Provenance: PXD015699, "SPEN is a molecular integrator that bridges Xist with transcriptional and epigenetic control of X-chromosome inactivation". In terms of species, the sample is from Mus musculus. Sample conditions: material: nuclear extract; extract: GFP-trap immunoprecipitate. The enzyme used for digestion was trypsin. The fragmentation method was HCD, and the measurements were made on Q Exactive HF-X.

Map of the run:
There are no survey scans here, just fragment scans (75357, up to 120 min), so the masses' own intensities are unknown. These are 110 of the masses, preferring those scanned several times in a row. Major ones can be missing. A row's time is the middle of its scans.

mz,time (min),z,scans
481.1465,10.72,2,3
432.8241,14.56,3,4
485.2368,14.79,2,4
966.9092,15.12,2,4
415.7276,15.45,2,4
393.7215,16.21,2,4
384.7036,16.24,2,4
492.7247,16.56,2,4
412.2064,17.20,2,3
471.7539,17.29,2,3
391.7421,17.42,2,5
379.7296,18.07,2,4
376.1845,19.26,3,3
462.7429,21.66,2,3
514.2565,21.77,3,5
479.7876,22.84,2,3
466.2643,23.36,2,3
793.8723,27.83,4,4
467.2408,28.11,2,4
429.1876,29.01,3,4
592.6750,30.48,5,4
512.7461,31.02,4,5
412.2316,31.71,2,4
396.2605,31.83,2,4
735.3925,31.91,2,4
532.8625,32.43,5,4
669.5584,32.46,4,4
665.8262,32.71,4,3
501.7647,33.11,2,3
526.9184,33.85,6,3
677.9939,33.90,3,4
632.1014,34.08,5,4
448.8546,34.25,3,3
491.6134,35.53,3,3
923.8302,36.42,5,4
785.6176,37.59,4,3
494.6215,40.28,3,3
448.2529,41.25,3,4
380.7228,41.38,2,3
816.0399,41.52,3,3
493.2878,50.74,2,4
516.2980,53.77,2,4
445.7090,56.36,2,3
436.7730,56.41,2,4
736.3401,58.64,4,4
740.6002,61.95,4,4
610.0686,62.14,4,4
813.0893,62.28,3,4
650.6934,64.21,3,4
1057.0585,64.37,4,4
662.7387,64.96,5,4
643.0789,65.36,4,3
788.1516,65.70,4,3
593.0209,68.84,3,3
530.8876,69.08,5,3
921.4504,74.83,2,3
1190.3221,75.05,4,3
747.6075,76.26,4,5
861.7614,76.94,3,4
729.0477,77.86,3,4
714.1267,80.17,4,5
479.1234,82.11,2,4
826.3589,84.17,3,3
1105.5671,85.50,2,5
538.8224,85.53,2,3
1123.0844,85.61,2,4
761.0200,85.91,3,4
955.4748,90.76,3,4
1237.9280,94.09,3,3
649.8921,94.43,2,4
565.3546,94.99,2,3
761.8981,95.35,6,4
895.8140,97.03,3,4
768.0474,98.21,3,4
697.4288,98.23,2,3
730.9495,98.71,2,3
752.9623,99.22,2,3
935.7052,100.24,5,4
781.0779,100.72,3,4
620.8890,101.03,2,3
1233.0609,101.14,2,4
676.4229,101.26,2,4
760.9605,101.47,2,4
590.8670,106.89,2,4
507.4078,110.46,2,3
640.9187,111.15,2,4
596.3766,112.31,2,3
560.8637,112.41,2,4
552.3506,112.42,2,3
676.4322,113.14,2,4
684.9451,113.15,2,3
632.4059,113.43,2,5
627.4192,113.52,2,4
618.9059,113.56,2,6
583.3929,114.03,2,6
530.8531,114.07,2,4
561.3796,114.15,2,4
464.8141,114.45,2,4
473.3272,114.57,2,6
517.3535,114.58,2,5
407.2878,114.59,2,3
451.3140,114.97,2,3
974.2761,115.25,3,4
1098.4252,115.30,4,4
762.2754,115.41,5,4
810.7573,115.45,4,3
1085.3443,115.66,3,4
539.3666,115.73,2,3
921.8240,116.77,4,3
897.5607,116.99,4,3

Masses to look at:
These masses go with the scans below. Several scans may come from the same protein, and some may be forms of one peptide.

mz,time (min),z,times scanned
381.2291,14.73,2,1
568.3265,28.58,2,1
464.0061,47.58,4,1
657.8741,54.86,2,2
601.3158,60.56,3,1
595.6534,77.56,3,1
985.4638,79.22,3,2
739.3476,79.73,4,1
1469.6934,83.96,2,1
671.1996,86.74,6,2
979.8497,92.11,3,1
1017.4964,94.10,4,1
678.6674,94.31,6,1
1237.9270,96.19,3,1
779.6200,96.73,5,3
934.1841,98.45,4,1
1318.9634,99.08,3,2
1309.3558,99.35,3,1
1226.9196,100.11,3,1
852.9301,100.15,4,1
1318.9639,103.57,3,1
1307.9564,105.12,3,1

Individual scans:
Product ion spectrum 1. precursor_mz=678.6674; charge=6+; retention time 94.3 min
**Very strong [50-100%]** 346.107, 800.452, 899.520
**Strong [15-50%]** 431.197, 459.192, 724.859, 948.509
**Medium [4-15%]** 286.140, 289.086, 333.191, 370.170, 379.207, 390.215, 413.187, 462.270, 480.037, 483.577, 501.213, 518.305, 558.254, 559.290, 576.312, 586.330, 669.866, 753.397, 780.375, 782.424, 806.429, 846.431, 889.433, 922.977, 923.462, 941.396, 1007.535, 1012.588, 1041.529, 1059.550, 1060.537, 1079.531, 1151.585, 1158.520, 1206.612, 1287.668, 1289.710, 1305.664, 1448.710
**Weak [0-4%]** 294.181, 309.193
Likeliest peptide: KIGYNPDTVAFVPISGWNGDNMLEPSANMPWFKGWK
ID confidence: very likely
Source protein: Elongation factor 1-alpha 1 (Eef1a1, P10126)
Ion assignments: 333.191 (y2), 390.215 (y3), 518.305 (y4), 948.509 (y7), 1079.531 (y8), 1448.710 (y12), 724.859 (y12++), 483.577 (y12+++), 462.270 (b4), 576.312 (b5), 889.433 (b8), 1059.550 (b10), 1206.612 (b11), 1305.664 (b12), 780.375 (y13-H2O++), 559.290 (b5-NH3), 1041.529 (b10-H2O), 1287.668 (b12-H2O), 370.170 (int PSAN), 501.213 (int PSANM)

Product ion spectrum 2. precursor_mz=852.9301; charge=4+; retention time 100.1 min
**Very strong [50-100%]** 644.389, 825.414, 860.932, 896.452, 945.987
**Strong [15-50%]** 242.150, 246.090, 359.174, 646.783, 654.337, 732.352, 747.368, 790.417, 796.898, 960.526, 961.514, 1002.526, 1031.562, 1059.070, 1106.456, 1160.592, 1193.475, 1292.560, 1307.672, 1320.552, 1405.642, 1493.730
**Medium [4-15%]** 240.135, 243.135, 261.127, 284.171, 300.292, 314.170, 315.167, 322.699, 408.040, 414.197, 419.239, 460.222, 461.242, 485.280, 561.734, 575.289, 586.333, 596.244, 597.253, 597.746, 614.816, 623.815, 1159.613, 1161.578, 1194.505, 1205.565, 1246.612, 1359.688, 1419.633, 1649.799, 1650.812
Likeliest peptide: NMITGTSQADCAVLIVAAGVGEFEAGISKNGQTR
ID confidence: near certain
Source protein: Elongation factor 1-alpha 1 (Eef1a1, P10126) (or a close relative)
Ion assignments: 461.242 (y4), 575.289 (y5), 790.417 (y7), 960.526 (y9), 1031.562 (y10), 1160.592 (y11), 1307.672 (y12), 654.337 (y12++), 1493.730 (y14), 747.368 (y14++), 796.898 (y15++), 825.414 (y16++), 860.932 (y17++), 896.452 (y18++), 945.987 (y19++), 1002.526 (y20++), 1059.070 (y21++), 246.090 (b2), 359.174 (b3), 460.222 (b4), 1292.560 (b13), 1405.642 (b14), 242.150 (int VAA)

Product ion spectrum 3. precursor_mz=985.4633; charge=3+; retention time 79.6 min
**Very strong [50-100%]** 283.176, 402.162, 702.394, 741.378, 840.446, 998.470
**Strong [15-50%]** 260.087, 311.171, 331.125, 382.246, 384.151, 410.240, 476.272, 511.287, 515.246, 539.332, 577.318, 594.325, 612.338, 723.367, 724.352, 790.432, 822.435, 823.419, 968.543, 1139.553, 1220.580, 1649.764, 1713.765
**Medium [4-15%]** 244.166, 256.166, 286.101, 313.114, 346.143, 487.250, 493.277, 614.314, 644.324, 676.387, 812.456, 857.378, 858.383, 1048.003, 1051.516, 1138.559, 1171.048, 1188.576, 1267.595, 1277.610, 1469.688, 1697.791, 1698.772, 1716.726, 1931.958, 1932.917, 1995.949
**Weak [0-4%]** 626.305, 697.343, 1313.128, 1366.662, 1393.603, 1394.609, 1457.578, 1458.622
Likeliest peptide: SGDAAIVDMVPGKPM[Oxidation]CVESFSDYPPLGR
ID confidence: near certain
Source protein: Elongation factor 1-alpha 1 (Eef1a1, P10126)
Ion assignments: 539.332 (y5), 702.394 (y6), 1051.516 (y9), 1138.559 (y10), 1267.595 (y11), 1366.662 (y12), 1469.688 (y13), 1713.765 (y15), 857.378 (y15++), 1995.949 (y18), 998.470 (y18++), 1048.003 (y19++), 1171.048 (y21++), 1220.580 (y22++), 260.087 (b3), 331.125 (b4), 402.162 (b5), 515.246 (b6), 614.314 (b7), 1649.764 (y15-CH4SO), 1188.576 (y22-CH4SO++), 313.114 (b4-H2O), 384.151 (b5-H2O), 487.250 (a6), 256.166 (int AAI), 283.176 (int PGK), 346.143 (int VDM), 382.246 (int VPGK), 1139.553 (y10 isotope)

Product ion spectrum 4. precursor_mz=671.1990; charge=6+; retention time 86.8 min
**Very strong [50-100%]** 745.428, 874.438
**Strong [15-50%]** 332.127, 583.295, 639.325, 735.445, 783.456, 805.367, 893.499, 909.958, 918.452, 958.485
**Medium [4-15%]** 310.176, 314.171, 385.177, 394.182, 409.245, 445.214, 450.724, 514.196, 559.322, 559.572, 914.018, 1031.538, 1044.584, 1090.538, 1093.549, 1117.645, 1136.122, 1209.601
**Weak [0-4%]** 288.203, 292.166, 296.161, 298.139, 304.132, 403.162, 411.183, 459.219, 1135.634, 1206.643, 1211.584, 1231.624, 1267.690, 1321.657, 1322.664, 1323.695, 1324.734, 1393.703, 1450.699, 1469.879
Likeliest peptide: KDGSASGTTLLEALDCILPPTRPTDKPLRLPLQDVYK
ID confidence: very likely
Source protein: Elongation factor 1-alpha 1 (Eef1a1, P10126)
Ion assignments: 310.176 (y2), 409.245 (y3), 1469.879 (y12), 735.445 (y12++), 1117.645 (y19++), 745.428 (y19+++), 893.499 (y23+++), 459.219 (b5), 805.367 (b9), 918.452 (b10), 1031.538 (b11), 1231.624 (b13), 292.166 (y2-H2O), 394.182 (b9-H2O++), 450.724 (b10-H2O++), 296.161 (int PPT), 314.171 (int LEA), 332.127 (int LDC), 403.162 (int ALDC), 445.214 (int LDCI)

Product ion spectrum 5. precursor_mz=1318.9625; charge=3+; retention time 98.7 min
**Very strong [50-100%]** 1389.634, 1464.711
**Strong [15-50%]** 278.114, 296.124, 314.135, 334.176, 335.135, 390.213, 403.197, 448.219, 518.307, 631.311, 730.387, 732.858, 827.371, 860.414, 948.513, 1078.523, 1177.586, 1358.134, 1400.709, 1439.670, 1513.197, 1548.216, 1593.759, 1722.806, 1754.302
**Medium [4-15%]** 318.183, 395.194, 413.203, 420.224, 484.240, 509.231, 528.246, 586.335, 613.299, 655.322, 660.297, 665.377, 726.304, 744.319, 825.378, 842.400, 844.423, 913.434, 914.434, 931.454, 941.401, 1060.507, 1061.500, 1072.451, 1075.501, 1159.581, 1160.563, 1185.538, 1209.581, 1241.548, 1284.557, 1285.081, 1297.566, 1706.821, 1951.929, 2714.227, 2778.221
Relative to scan 1, this peptide measures about 112.10 Da lighter. The peaks in common include scan 1's y3, y4 and y7.
Likeliest peptide: IGYNPDTVAFVPISGWNGDNMLEPSANM[Oxidation]PWFKGWK
ID confidence: near certain
Source protein: Elongation factor 1-alpha 1 (Eef1a1, P10126)
Ion assignments: 390.213 (y3), 518.307 (y4), 665.377 (y5), 948.513 (y7), 1209.581 (y9), 1464.711 (y12), 732.858 (y12++), 1593.759 (y13), 1706.821 (y14), 1951.929 (y16), 1284.557 (y22++), 1389.634 (y24++), 1548.216 (y27++), 1754.302 (y31++), 334.176 (b3), 448.219 (b4), 660.297 (b6), 860.414 (b8), 931.454 (b9), 1078.523 (b10), 1177.586 (b11), 1400.709 (y12-CH4SO), 528.246 (b5-NH3), 744.319 (b7-NH3), 842.400 (b8-H2O), 913.434 (b9-H2O), 914.434 (b9-NH3), 1060.507 (b10-H2O), 1061.500 (b10-NH3), 1159.581 (b11-H2O), 1160.563 (b11-NH3), 420.224 (a4), 278.114 (int YN), 296.124 (int PDT-H2O), 314.135 (int PDT), 318.183 (int VAF), 335.135 (int GYN), 413.203 (int PDTV), 484.240 (int PDTVA), 631.311 (int PDTVAF), 655.322 (int PISGWN)

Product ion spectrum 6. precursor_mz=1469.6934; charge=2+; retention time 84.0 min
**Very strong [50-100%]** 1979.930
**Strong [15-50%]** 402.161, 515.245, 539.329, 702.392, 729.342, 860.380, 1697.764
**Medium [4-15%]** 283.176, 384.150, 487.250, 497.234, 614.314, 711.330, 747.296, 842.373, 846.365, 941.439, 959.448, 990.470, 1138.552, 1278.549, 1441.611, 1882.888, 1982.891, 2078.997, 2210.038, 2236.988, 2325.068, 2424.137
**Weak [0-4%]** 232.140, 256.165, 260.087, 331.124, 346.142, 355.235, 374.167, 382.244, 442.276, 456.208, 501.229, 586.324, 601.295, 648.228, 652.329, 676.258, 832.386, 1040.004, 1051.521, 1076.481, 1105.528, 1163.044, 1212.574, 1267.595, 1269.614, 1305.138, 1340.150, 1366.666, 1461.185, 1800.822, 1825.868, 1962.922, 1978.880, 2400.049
Compared with scan 3, the neutral mass is about 16.00 Da lighter. The peaks in common include scan 3's b6, b7, y5, y6, y9, y10, y11 and y12. Shifted by that mass, divided by the ion's charge: that scan's y15 to 1697.764, y18 to 1979.930, y18++ to 990.470, y19++ to 1040.004, y21++ to 1163.044.
Likeliest peptide: SGDAAIVDMVPGKPMCVESFSDYPPLGR
ID confidence: near certain
Source protein: Elongation factor 1-alpha 1 (Eef1a1, P10126)
Ion assignments: 232.140 (y2), 442.276 (y4), 539.329 (y5), 702.392 (y6), 1051.521 (y9), 1138.552 (y10), 1267.595 (y11), 1366.666 (y12), 1697.764 (y15), 1825.868 (y16), 1882.888 (y17), 1979.930 (y18), 990.470 (y18++), 2078.997 (y19), 1040.004 (y19++), 2210.038 (y20), 1105.528 (y20++), 2325.068 (y21), 1163.044 (y21++), 2424.137 (y22), 1212.574 (y22++), 1340.150 (y25++), 260.087 (b3), 331.124 (b4), 402.161 (b5), 515.245 (b6), 614.314 (b7), 729.342 (b8), 860.380 (b9), 959.448 (b10), 1800.822 (b18), 2236.988 (b22), 2400.049 (b23), 1962.922 (y18-NH3), 384.150 (b5-H2O), 497.234 (b6-H2O), 711.330 (b8-H2O), 842.373 (b9-H2O), 941.439 (b10-H2O), 374.167 (a5), 487.250 (a6), 832.386 (a9), 1461.185 (prec-NH3++), 256.165 (int AAI), 283.176 (int PGK), 346.142 (int VDM), 355.235 (int AAIV), 382.244 (int VPGK)

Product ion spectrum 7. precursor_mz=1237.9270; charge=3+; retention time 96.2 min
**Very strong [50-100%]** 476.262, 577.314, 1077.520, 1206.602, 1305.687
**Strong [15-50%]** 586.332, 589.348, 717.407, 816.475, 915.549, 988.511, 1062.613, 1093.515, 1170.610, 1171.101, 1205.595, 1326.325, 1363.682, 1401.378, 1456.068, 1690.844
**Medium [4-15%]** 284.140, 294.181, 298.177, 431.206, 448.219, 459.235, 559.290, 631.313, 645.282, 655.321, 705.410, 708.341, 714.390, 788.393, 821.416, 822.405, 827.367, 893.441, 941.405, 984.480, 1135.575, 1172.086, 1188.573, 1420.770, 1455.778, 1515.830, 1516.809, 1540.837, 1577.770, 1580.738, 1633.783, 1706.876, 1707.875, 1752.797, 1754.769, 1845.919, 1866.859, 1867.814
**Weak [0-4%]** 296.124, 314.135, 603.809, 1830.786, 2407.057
Likeliest peptide: KIGYNPDTVAFVPISGWNGDNM[Oxidation]LEPSANMPWFK
ID confidence: very likely
Source protein: Elongation factor 1-alpha 1 (Eef1a1, P10126)
Ion assignments: 294.181 (y2), 577.314 (y4), 708.341 (y5), 822.405 (y6), 893.441 (y7), 1077.520 (y9), 1580.738 (y13), 1752.797 (y15), 2407.057 (y21), 788.393 (b7), 988.511 (b9), 1206.602 (b11), 603.809 (b11++), 1305.687 (b12), 1515.830 (b14), 1845.919 (b17), 1188.573 (y10-H2O), 559.290 (b5-NH3), 296.124 (int PDT-H2O), 298.177 (int PIS), 314.135 (int PDT), 431.206 (int PWF), 448.219 (int IGYN), 631.313 (int PDTVAF), 655.321 (int PISGWN)

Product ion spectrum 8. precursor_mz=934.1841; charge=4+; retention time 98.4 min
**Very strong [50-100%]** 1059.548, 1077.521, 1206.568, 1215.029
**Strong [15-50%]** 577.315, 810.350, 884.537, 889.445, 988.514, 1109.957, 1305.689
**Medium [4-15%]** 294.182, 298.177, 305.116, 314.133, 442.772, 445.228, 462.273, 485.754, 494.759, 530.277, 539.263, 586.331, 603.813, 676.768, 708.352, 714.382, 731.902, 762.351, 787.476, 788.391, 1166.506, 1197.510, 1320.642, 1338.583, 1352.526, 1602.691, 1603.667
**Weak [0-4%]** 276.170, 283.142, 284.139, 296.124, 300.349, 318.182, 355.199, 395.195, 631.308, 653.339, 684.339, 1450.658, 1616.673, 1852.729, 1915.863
Likeliest peptide: KIGYNPDTVAFVPISGWNGDNMLEPSANMPWFK plus a calcium ion in place of two protons (+37.947 Da), site not determined
ID confidence: toss-up
Source protein: Elongation factor 1-alpha 1 (Eef1a1, P10126), if the peptide is right
Ion assignments: 294.182 (y2), 577.315 (y4), 708.352 (y5), 1077.521 (y9), 539.263 (y9++), 1206.568 (y10), 1109.957 (y19++), 1166.506 (y20++), 1215.029 (y21++), 462.273 (b4), 788.391 (b7), 889.445 (b8), 445.228 (b8++), 988.514 (b9), 494.759 (b9++), 1059.548 (b10), 530.277 (b10++), 603.813 (b11++), 1305.689 (b12), 653.339 (b12++), 276.170 (y2-H2O), 485.754 (b9-H2O++), 284.139 (int PW), 296.124 (int PDT-H2O), 298.177 (int PIS), 314.133 (int PDT), 318.182 (int VAF), 355.199 (int PISG), 631.308 (int PDTVAF)

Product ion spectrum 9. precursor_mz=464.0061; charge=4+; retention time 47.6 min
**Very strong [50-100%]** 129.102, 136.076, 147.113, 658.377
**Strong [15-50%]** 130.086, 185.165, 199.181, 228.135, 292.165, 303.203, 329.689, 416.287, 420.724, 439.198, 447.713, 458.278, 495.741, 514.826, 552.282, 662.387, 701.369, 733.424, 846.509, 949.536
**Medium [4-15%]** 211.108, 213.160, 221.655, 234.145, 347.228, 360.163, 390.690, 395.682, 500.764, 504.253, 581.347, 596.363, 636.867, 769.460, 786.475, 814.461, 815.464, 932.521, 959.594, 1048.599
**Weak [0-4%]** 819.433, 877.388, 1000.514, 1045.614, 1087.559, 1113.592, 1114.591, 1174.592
Likeliest peptide: NGQTREHALLAYT[Dehydrated]LGVK
ID confidence: toss-up
Source protein: Elongation factor 1-alpha 1 (Eef1a1, P10126) (or a close relative), if the peptide is right
Ion assignments: 147.113 (y1), 303.203 (y3), 416.287 (y4), 662.387 (y6), 733.424 (y7), 846.509 (y8), 959.594 (y9), 447.713 (b8++), 504.253 (b9++), 129.102 (y1-H2O), 130.086 (y1-NH3), 877.388 (b8-NH3), 439.198 (b8-NH3++), 495.741 (b9-NH3++), 552.282 (b10-NH3++), 1174.592 (b11-NH3), 136.076 (Y immonium)

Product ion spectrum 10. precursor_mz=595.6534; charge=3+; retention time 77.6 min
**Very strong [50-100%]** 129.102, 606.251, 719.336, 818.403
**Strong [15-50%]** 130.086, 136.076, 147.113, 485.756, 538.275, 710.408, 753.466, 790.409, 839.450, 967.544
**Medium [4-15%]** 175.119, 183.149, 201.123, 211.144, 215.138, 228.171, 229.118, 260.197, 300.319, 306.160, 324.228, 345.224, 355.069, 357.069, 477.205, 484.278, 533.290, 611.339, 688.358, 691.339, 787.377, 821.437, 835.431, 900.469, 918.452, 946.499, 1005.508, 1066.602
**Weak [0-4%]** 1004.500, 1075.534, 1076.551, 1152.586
Likeliest peptide: [Formyl]-RYEEIVKEVSTYIK
ID confidence: very likely
Source protein: Elongation factor 1-alpha 1 (Eef1a1, P10126)
Ion assignments: 147.113 (y1), 260.197 (y2), 611.339 (y5), 710.408 (y6), 839.450 (y7), 967.544 (y8), 484.278 (y8++), 477.205 (b3), 606.251 (b4), 719.336 (b5), 818.403 (b6), 946.499 (b7), 1075.534 (b8), 538.275 (b8++), 129.102 (y1-H2O), 130.086 (y1-NH3), 821.437 (y7-H2O), 691.339 (a5), 790.409 (a6), 201.123 (int EV-CO), 228.171 (int VK), 229.118 (int EV), 136.076 (Y immonium)

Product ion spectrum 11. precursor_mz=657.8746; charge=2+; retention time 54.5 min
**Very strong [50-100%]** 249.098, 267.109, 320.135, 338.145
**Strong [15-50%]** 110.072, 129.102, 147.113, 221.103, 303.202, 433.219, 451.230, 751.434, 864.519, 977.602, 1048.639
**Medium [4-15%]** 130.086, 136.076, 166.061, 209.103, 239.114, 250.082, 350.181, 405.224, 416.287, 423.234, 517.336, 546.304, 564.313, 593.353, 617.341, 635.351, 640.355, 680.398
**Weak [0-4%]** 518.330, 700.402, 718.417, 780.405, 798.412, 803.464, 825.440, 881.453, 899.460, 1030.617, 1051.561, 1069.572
Likeliest peptide: EHALLAYTLGVK
ID confidence: near certain
Source protein: Elongation factor 1-alpha 1 (Eef1a1, P10126) (or a close relative)
Ion assignments: 147.113 (y1), 303.202 (y3), 416.287 (y4), 517.336 (y5), 680.398 (y6), 751.434 (y7), 864.519 (y8), 977.602 (y9), 1048.639 (y10), 593.353 (y11++), 267.109 (b2), 338.145 (b3), 451.230 (b4), 564.313 (b5), 635.351 (b6), 798.412 (b7), 899.460 (b8), 1069.572 (b10), 129.102 (y1-H2O), 130.086 (y1-NH3), 249.098 (b2-H2O), 320.135 (b3-H2O), 433.219 (b4-H2O), 546.304 (b5-H2O), 617.341 (b6-H2O), 780.405 (b7-H2O), 881.453 (b8-H2O), 1051.561 (b10-H2O), 239.114 (a2), 423.234 (a4), 209.103 (int HA), 110.072 (H immonium), 136.076 (Y immonium)

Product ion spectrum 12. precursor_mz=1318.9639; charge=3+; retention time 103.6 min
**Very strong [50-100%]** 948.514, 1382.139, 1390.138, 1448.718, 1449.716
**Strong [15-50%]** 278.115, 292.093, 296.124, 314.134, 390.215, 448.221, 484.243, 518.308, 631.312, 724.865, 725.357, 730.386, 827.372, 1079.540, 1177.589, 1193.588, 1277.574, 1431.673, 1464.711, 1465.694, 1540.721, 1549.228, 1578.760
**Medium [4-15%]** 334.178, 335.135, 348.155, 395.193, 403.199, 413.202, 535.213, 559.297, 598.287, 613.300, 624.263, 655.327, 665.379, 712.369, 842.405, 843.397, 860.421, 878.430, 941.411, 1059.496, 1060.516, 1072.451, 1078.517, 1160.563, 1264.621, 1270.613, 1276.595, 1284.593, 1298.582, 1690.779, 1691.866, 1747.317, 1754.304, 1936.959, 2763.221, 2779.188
Same precursor as scan 5, but 5 min later. A modification may sit on another residue here, which would move the fragments between the two sites. Shared peaks include scan 5's b8, b10, b11, y3, y4, y5, y7 and y31++.
Likeliest peptide: IGYNPDTVAFVPISGWNGDNM[Oxidation]LEPSANMPWFKGWK
ID confidence: very likely
Source protein: Elongation factor 1-alpha 1 (Eef1a1, P10126)
Ion assignments: 390.215 (y3), 518.308 (y4), 665.379 (y5), 948.514 (y7), 1079.540 (y8), 1193.588 (y9), 1264.621 (y10), 1448.718 (y12), 724.865 (y12++), 1284.593 (y22++), 1754.304 (y31++), 334.178 (b3), 448.221 (b4), 860.421 (b8), 1078.517 (b10), 1177.589 (b11), 1431.673 (y12-NH3), 842.405 (b8-H2O), 843.397 (b8-NH3), 1060.516 (b10-H2O), 1160.563 (b11-NH3), 296.124 (int PDT-H2O), 314.134 (int PDT), 335.135 (int GYN), 413.202 (int PDTV), 484.243 (int PDTVA), 631.312 (int PDTVAF), 1449.716 (y12 isotope)

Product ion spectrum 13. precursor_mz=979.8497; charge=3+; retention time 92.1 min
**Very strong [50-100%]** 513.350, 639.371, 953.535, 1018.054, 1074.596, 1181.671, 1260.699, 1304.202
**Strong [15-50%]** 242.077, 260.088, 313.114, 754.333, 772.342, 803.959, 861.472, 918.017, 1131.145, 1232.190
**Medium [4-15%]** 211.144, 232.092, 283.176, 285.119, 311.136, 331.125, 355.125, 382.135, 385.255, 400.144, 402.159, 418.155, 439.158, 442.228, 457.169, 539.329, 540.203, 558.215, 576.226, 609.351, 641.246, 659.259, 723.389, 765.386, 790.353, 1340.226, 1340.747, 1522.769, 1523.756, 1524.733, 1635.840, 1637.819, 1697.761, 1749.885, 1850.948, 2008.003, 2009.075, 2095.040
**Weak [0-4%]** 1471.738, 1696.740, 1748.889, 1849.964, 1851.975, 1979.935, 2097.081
Likeliest peptide: DGSASGTTLLEALDCILPPTRPTDKPLR
ID confidence: near certain
Source protein: Elongation factor 1-alpha 1 (Eef1a1, P10126)
Ion assignments: 385.255 (y3), 513.350 (y4), 639.371 (y11++), 803.959 (y14++), 861.472 (y15++), 918.017 (y16++), 953.535 (y17++), 1018.054 (y18++), 1074.596 (y19++), 1131.145 (y20++), 1181.671 (y21++), 1232.190 (y22++), 1260.699 (y23++), 1304.202 (y24++), 260.088 (b3), 331.125 (b4), 418.155 (b5), 576.226 (b7), 790.353 (b9), 242.077 (b3-H2O), 313.114 (b4-H2O), 400.144 (b5-H2O), 457.169 (b6-H2O), 558.215 (b7-H2O), 659.259 (b8-H2O), 772.342 (b9-H2O), 2095.040 (b21-NH3), 232.092 (a3), 211.144 (int LP), 442.228 (int PTDK)

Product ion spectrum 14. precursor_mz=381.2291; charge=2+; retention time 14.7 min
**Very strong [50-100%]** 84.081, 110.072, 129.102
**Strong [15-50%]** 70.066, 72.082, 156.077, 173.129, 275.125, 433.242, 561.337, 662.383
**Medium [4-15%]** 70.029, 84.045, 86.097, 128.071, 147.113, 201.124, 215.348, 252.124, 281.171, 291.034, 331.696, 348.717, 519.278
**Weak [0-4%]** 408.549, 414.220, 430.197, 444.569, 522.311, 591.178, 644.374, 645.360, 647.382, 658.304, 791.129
Likeliest peptide: VTKSAQK
ID confidence: likely
Source protein: Elongation factor 1-alpha 1 (Eef1a1, P10126) (or a close relative), if the peptide is right
Ion assignments: 147.113 (y1), 433.242 (y4), 561.337 (y5), 281.171 (y5++), 662.383 (y6), 331.696 (y6++), 201.124 (b2), 129.102 (y1-H2O), 644.374 (y6-H2O), 645.360 (y6-NH3), 173.129 (a2), 72.082 (V immonium), 84.045 (Q-NH3 immonium), 84.081 (K-NH3 immonium)

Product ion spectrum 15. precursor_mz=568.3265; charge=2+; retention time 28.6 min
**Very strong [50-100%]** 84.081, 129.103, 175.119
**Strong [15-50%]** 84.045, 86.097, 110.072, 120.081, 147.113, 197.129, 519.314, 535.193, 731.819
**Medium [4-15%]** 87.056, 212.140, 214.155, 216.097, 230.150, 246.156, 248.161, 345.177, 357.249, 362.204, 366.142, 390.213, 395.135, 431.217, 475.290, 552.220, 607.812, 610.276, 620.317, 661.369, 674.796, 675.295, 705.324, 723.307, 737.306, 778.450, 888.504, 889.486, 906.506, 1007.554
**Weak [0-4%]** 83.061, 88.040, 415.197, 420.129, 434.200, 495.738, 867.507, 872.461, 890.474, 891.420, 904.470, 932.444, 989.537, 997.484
Likeliest peptide: KTQGFVLNTK
ID confidence: near certain
Source protein: WD repeat-containing protein 75 (Wdr75, Q3U821)
Ion assignments: 147.113 (y1), 248.161 (y2), 362.204 (y3), 475.290 (y4), 778.450 (y7), 906.506 (y8), 1007.554 (y9), 230.150 (b2), 661.369 (b6), 888.504 (b8), 989.537 (b9), 129.103 (y1-H2O), 345.177 (y3-NH3), 889.486 (y8-NH3), 212.140 (b2-H2O), 84.045 (Q-NH3 immonium), 84.081 (K-NH3 immonium), 86.097 (L/I immonium), 87.056 (N immonium), 120.081 (F immonium)

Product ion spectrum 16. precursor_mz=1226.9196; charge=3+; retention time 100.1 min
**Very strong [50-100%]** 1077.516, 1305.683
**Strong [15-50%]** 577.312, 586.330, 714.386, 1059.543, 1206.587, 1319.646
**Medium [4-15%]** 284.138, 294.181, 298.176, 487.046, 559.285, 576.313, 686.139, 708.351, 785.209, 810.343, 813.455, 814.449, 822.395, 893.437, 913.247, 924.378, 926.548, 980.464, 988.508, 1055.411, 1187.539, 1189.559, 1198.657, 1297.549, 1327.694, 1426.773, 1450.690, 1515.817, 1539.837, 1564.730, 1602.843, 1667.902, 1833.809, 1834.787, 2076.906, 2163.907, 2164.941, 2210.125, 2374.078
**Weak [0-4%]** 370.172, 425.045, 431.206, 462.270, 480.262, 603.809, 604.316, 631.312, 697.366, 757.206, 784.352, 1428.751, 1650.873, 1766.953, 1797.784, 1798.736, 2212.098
Compared with scan 7, the neutral mass is about 33.02 Da lighter. The peaks in common include that scan's b12, b14, y2, y4, y5, y6, y7 and y9. Shifted by that mass: scan 7's y21 to 2374.078.
Likeliest peptide: KIGYNPDTVAFVPISGWN[Ammonia-loss]GDNMLEPSANMPWFK
ID confidence: likely
Source protein: Elongation factor 1-alpha 1 (Eef1a1, P10126), if the peptide is right
Ion assignments: 294.181 (y2), 480.262 (y3), 577.312 (y4), 708.351 (y5), 822.395 (y6), 893.437 (y7), 980.464 (y8), 1077.516 (y9), 1319.646 (y11), 1450.690 (y12), 1564.730 (y13), 1833.809 (y16), 2076.906 (y18), 2163.907 (y19), 2374.078 (y21), 1187.539 (y21++), 462.270 (b4), 576.313 (b5), 988.508 (b9), 1059.543 (b10), 603.809 (b11++), 1305.683 (b12), 1515.817 (b14), 1602.843 (b15), 559.285 (b5-NH3), 284.138 (int PW), 298.176 (int PIS), 370.172 (int PSAN), 431.206 (int PWF), 631.312 (int PDTVAF), 604.316 (b11++ isotope)

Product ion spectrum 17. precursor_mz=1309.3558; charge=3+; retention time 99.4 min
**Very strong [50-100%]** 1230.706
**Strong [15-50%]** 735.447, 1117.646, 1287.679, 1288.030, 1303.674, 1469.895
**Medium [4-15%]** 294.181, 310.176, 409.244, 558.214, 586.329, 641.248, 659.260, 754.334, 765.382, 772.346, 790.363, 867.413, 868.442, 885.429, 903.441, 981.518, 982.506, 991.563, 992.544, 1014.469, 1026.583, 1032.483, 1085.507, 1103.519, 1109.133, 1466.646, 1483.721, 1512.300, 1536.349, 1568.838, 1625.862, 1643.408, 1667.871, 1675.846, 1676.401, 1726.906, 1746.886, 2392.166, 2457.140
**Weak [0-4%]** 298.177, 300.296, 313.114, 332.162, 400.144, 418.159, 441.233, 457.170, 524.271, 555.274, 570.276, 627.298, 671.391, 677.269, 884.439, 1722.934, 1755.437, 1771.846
Likeliest peptide: DGSASGTTLLEALDC[Dioxidation]ILPPTRPTDKPLRLPLQDVYK
ID confidence: long shot
Source protein: Elongation factor 1-alpha 1 (Eef1a1, P10126), if the peptide is right
Ion assignments: 310.176 (y2), 409.244 (y3), 524.271 (y4), 671.391 (y11++), 1469.895 (y12), 735.447 (y12++), 1117.646 (y19++), 1230.706 (y21++), 1512.300 (y26++), 1568.838 (y27++), 418.159 (b5), 677.269 (b8), 790.363 (b9), 903.441 (b10), 1032.483 (b11), 1103.519 (b12), 1466.646 (b15), 2457.140 (b24), 1109.133 (y19-NH3++), 313.114 (b4-H2O), 400.144 (b5-H2O), 457.170 (b6-H2O), 558.214 (b7-H2O), 659.260 (b8-H2O), 772.346 (b9-H2O), 885.429 (b10-H2O), 1014.469 (b11-H2O), 1085.507 (b12-H2O), 1771.846 (b18-H2O), 1303.674 (prec-NH3+++)

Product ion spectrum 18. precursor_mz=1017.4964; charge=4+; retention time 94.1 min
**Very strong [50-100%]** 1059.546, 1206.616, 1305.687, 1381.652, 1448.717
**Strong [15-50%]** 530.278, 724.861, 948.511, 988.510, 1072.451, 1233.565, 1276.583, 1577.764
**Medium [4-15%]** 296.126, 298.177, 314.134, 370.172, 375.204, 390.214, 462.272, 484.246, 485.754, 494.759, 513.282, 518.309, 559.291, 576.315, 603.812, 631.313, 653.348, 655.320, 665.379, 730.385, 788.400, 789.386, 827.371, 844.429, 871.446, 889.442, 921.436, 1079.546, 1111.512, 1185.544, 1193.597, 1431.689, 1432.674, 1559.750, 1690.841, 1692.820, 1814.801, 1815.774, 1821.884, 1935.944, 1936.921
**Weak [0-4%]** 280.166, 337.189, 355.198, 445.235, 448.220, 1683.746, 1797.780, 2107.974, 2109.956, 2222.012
Same neutral mass as scan 1, at another charge and at about the same time. The peaks in common include that scan's b11, b12, y3, y4, y7, y8, y12 and y12++.
Likeliest peptide: KIGYNPDTVAFVPISGWNGDNMLEPSANMPWFKGWK
ID confidence: near certain
Source protein: Elongation factor 1-alpha 1 (Eef1a1, P10126)
Ion assignments: 390.214 (y3), 518.309 (y4), 665.379 (y5), 948.511 (y7), 1079.546 (y8), 1193.597 (y9), 1448.717 (y12), 724.861 (y12++), 1577.764 (y13), 789.386 (y13++), 1690.841 (y14), 1821.884 (y15), 1935.944 (y16), 2107.974 (y18), 2222.012 (y19), 1111.512 (y19++), 1276.583 (y22++), 1381.652 (y24++), 921.436 (y24+++), 462.272 (b4), 576.315 (b5), 337.189 (b6++), 788.400 (b7), 889.442 (b8), 988.510 (b9), 494.759 (b9++), 1059.546 (b10), 530.278 (b10++), 1206.616 (b11), 603.812 (b11++), 1305.687 (b12), 653.348 (b12++), 1431.689 (y12-NH3), 1559.750 (y13-H2O), 559.291 (b5-NH3), 485.754 (b9-H2O++), 280.166 (int PIS-H2O), 296.126 (int PDT-H2O), 298.177 (int PIS), 314.134 (int PDT), 355.198 (int PISG), 370.172 (int PSAN), 448.220 (int IGYN), 631.313 (int PDTVAF), 655.320 (int PISGWN)

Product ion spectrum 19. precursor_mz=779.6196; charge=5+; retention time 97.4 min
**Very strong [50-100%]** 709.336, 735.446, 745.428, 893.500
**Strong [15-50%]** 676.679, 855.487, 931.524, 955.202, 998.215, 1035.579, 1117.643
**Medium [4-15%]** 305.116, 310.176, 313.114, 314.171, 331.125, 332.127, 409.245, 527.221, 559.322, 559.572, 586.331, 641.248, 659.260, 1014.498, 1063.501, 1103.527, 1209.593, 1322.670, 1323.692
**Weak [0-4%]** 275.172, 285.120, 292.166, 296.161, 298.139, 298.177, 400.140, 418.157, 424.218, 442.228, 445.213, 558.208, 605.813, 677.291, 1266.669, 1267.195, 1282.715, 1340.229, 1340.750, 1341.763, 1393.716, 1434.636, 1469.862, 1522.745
Against scan 4, the neutral mass is about 128.09 Da lighter. Shared peaks include that scan's y2, y3, y12++, y19++, y19+++ and y23+++. Shifted by that mass: scan 4's b5 to 331.125 (b4 here), b13 to 1103.527 (b12 here).
Likeliest peptide: DGSASGTTLLEALDCILPPTRPTDKPLRLPLQDVYK
ID confidence: very likely
Source protein: Elongation factor 1-alpha 1 (Eef1a1, P10126)
Ion assignments: 310.176 (y2), 409.245 (y3), 735.446 (y12++), 1117.643 (y19++), 745.428 (y19+++), 893.500 (y23+++), 1035.579 (y27+++), 331.125 (b4), 418.157 (b5), 1103.527 (b12), 1434.636 (b15), 292.166 (y2-H2O), 313.114 (b4-H2O), 659.260 (b8-H2O), 296.161 (int PPT), 314.171 (int LEA), 332.127 (int LDC), 442.228 (int PTDK), 445.213 (int LDCI)

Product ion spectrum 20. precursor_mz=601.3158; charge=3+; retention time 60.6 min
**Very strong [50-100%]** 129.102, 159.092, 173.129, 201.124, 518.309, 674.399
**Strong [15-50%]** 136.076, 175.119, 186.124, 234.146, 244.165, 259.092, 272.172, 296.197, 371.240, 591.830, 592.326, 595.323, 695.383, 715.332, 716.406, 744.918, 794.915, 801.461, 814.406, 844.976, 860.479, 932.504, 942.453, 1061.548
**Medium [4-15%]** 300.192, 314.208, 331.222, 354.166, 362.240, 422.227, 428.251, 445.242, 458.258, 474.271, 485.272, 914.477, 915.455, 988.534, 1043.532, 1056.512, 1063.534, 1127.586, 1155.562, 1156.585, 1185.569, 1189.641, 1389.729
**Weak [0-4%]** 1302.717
Likeliest peptide: NVSREEVQWGVFVPR
ID confidence: near certain
Source protein: WD repeat-containing protein 75 (Wdr75, Q3U821)
Ion assignments: 175.119 (y1), 272.172 (y2), 371.240 (y3), 186.124 (y3++), 518.309 (y4), 674.399 (y6), 860.479 (y7), 988.534 (y8), 794.915 (y13++), 715.332 (b6), 814.406 (b7), 1185.569 (b10), 422.227 (y7-NH3++), 159.092 (W immonium)
Likely co-fragmented peptide: LSLVSLKEVEDNLKSK [z=3] - 201.124 (b2), 234.146 (y2), 314.208 (b3), 362.240 (y3), 932.504 (y8), 1061.548 (y9), 1189.641 (y10)

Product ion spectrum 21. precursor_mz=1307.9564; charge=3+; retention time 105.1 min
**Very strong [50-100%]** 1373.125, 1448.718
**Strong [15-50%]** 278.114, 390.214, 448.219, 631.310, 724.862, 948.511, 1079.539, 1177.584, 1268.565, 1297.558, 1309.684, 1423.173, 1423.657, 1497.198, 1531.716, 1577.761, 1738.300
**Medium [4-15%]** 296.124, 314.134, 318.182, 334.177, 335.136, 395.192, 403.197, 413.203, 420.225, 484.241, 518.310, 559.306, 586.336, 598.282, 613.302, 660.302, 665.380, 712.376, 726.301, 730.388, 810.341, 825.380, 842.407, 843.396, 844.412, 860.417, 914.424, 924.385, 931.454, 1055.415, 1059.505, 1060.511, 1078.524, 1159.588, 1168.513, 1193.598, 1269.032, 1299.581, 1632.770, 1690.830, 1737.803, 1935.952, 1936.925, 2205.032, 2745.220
Likeliest peptide: IGYNPDTVAFVPISGWN[Ammonia-loss]GDNMLEPSANMPWFKGWK
ID confidence: toss-up
Alternative assignments: IGYNPDTVAFVPISGWNGDN[Ammonia-loss]MLEPSANMPWFKGWK (long shot)
Same sequence; the site is what is uncertain.
Source protein: Elongation factor 1-alpha 1 (Eef1a1, P10126), if the peptide is right
Ion assignments under the best match: 390.214 (y3), 518.310 (y4), 665.380 (y5), 948.511 (y7), 1079.539 (y8), 1193.598 (y9), 1448.718 (y12), 724.862 (y12++), 1577.761 (y13), 1690.830 (y14), 1373.125 (y24++), 1531.716 (y27++), 1737.803 (y31++), 334.177 (b3), 448.219 (b4), 660.302 (b6), 860.417 (b8), 931.454 (b9), 1078.524 (b10), 1177.584 (b11), 842.407 (b8-H2O), 843.396 (b8-NH3), 914.424 (b9-NH3), 1060.511 (b10-H2O), 1159.588 (b11-H2O), 420.225 (a4), 278.114 (int YN), 296.124 (int PDT-H2O), 314.134 (int PDT), 318.182 (int VAF), 335.136 (int GYN), 413.203 (int PDTV), 484.241 (int PDTVA), 559.306 (int PWFK), 631.310 (int PDTVAF), 1738.300 (y31++ isotope)

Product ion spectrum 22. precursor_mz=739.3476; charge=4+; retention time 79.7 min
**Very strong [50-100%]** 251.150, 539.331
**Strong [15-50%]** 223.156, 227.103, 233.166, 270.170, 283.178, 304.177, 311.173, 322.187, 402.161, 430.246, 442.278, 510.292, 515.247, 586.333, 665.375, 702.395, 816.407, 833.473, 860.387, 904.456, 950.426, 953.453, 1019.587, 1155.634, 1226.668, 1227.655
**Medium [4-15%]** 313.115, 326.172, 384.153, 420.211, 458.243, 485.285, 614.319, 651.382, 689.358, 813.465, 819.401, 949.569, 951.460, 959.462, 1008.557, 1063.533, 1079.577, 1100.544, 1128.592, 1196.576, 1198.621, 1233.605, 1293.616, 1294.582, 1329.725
Same neutral mass as scan 3, at another charge and at about the same time. Recurring here: that scan's b5, b6, b7, y5 and y6.
Likeliest peptide: SGDAAIVDMVPGKPM[Oxidation]CVESFSDYPPLGR
ID confidence: very likely
Source protein: Elongation factor 1-alpha 1 (Eef1a1, P10126)
Ion assignments: 442.278 (y4), 539.331 (y5), 270.170 (y5++), 702.395 (y6), 904.456 (y8), 402.161 (b5), 515.247 (b6), 614.319 (b7), 860.387 (b9), 959.462 (b10), 313.115 (b4-H2O), 384.153 (b5-H2O), 283.178 (int PGK)

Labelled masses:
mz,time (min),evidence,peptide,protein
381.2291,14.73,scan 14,VTKSAQK (uncertain),"Eef1a1 (or a close relative), if the peptide is right"
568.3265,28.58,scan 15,KTQGFVLNTK,Wdr75
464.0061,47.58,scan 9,NGQTREHALLAYT[Dehydrated]LGVK (only a guess),"Eef1a1 (or a close relative), if the peptide is right"
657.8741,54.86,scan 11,EHALLAYTLGVK,Eef1a1 (or a close relative)
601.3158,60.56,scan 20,NVSREEVQWGVFVPR,Wdr75
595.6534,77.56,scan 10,[Formyl]-RYEEIVKEVSTYIK,Eef1a1
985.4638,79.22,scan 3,SGDAAIVDMVPGKPM[Oxidation]CVESFSDYPPLGR,Eef1a1
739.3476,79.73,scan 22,SGDAAIVDMVPGKPM[Oxidation]CVESFSDYPPLGR,Eef1a1
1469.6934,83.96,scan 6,SGDAAIVDMVPGKPMCVESFSDYPPLGR,Eef1a1
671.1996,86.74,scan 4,KDGSASGTTLLEALDCILPPTRPTDKPLRLPLQDVYK,Eef1a1
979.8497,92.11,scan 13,DGSASGTTLLEALDCILPPTRPTDKPLR,Eef1a1
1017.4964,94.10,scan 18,KIGYNPDTVAFVPISGWNGDNMLEPSANMPWFKGWK,Eef1a1
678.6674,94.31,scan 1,KIGYNPDTVAFVPISGWNGDNMLEPSANMPWFKGWK,Eef1a1
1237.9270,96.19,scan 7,KIGYNPDTVAFVPISGWNGDNM[Oxidation]LEPSANMPWFK,Eef1a1
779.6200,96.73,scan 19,DGSASGTTLLEALDCILPPTRPTDKPLRLPLQDVYK,Eef1a1
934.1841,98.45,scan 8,"KIGYNPDTVAFVPISGWNGDNMLEPSANMPWFK, carrying a calcium ion in place of two protons (+37.947 Da) at an undetermined site (only a guess)","Eef1a1, if the peptide is right"
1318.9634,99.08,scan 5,IGYNPDTVAFVPISGWNGDNMLEPSANM[Oxidation]PWFKGWK,Eef1a1
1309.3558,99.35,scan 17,DGSASGTTLLEALDC[Dioxidation]ILPPTRPTDKPLRLPLQDVYK (only a guess),"Eef1a1, if the peptide is right"
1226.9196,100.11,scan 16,KIGYNPDTVAFVPISGWN[Ammonia-loss]GDNMLEPSANMPWFK (uncertain),"Eef1a1, if the peptide is right"
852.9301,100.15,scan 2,NMITGTSQADCAVLIVAAGVGEFEAGISKNGQTR,Eef1a1 (or a close relative)
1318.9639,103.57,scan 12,IGYNPDTVAFVPISGWNGDNM[Oxidation]LEPSANMPWFKGWK,Eef1a1
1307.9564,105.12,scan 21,IGYNPDTVAFVPISGWN[Ammonia-loss]GDNMLEPSANMPWFKGWK (only a guess),"Eef1a1, if the peptide is right"

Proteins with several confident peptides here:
- Scans 1, 2, 3, 4, 5, 6, 7, 10, 11, 12, 13, 18, 19 and 22: 10 peptides of Elongation factor 1-alpha 1 (Eef1a1, P10126). These scans cover residues 101-146, 166-215, 219-255 and 396-423 of its 462 residues. 2 of the peptides could also come from a close relative. Scans 8, 9, 14, 16, 17 and 21 may belong here too.
- Scans 15 and 20: 2 peptides of WD repeat-containing protein 75 (Wdr75, Q3U821). These scans cover residues 426-435 and 622-636 of its 830 residues.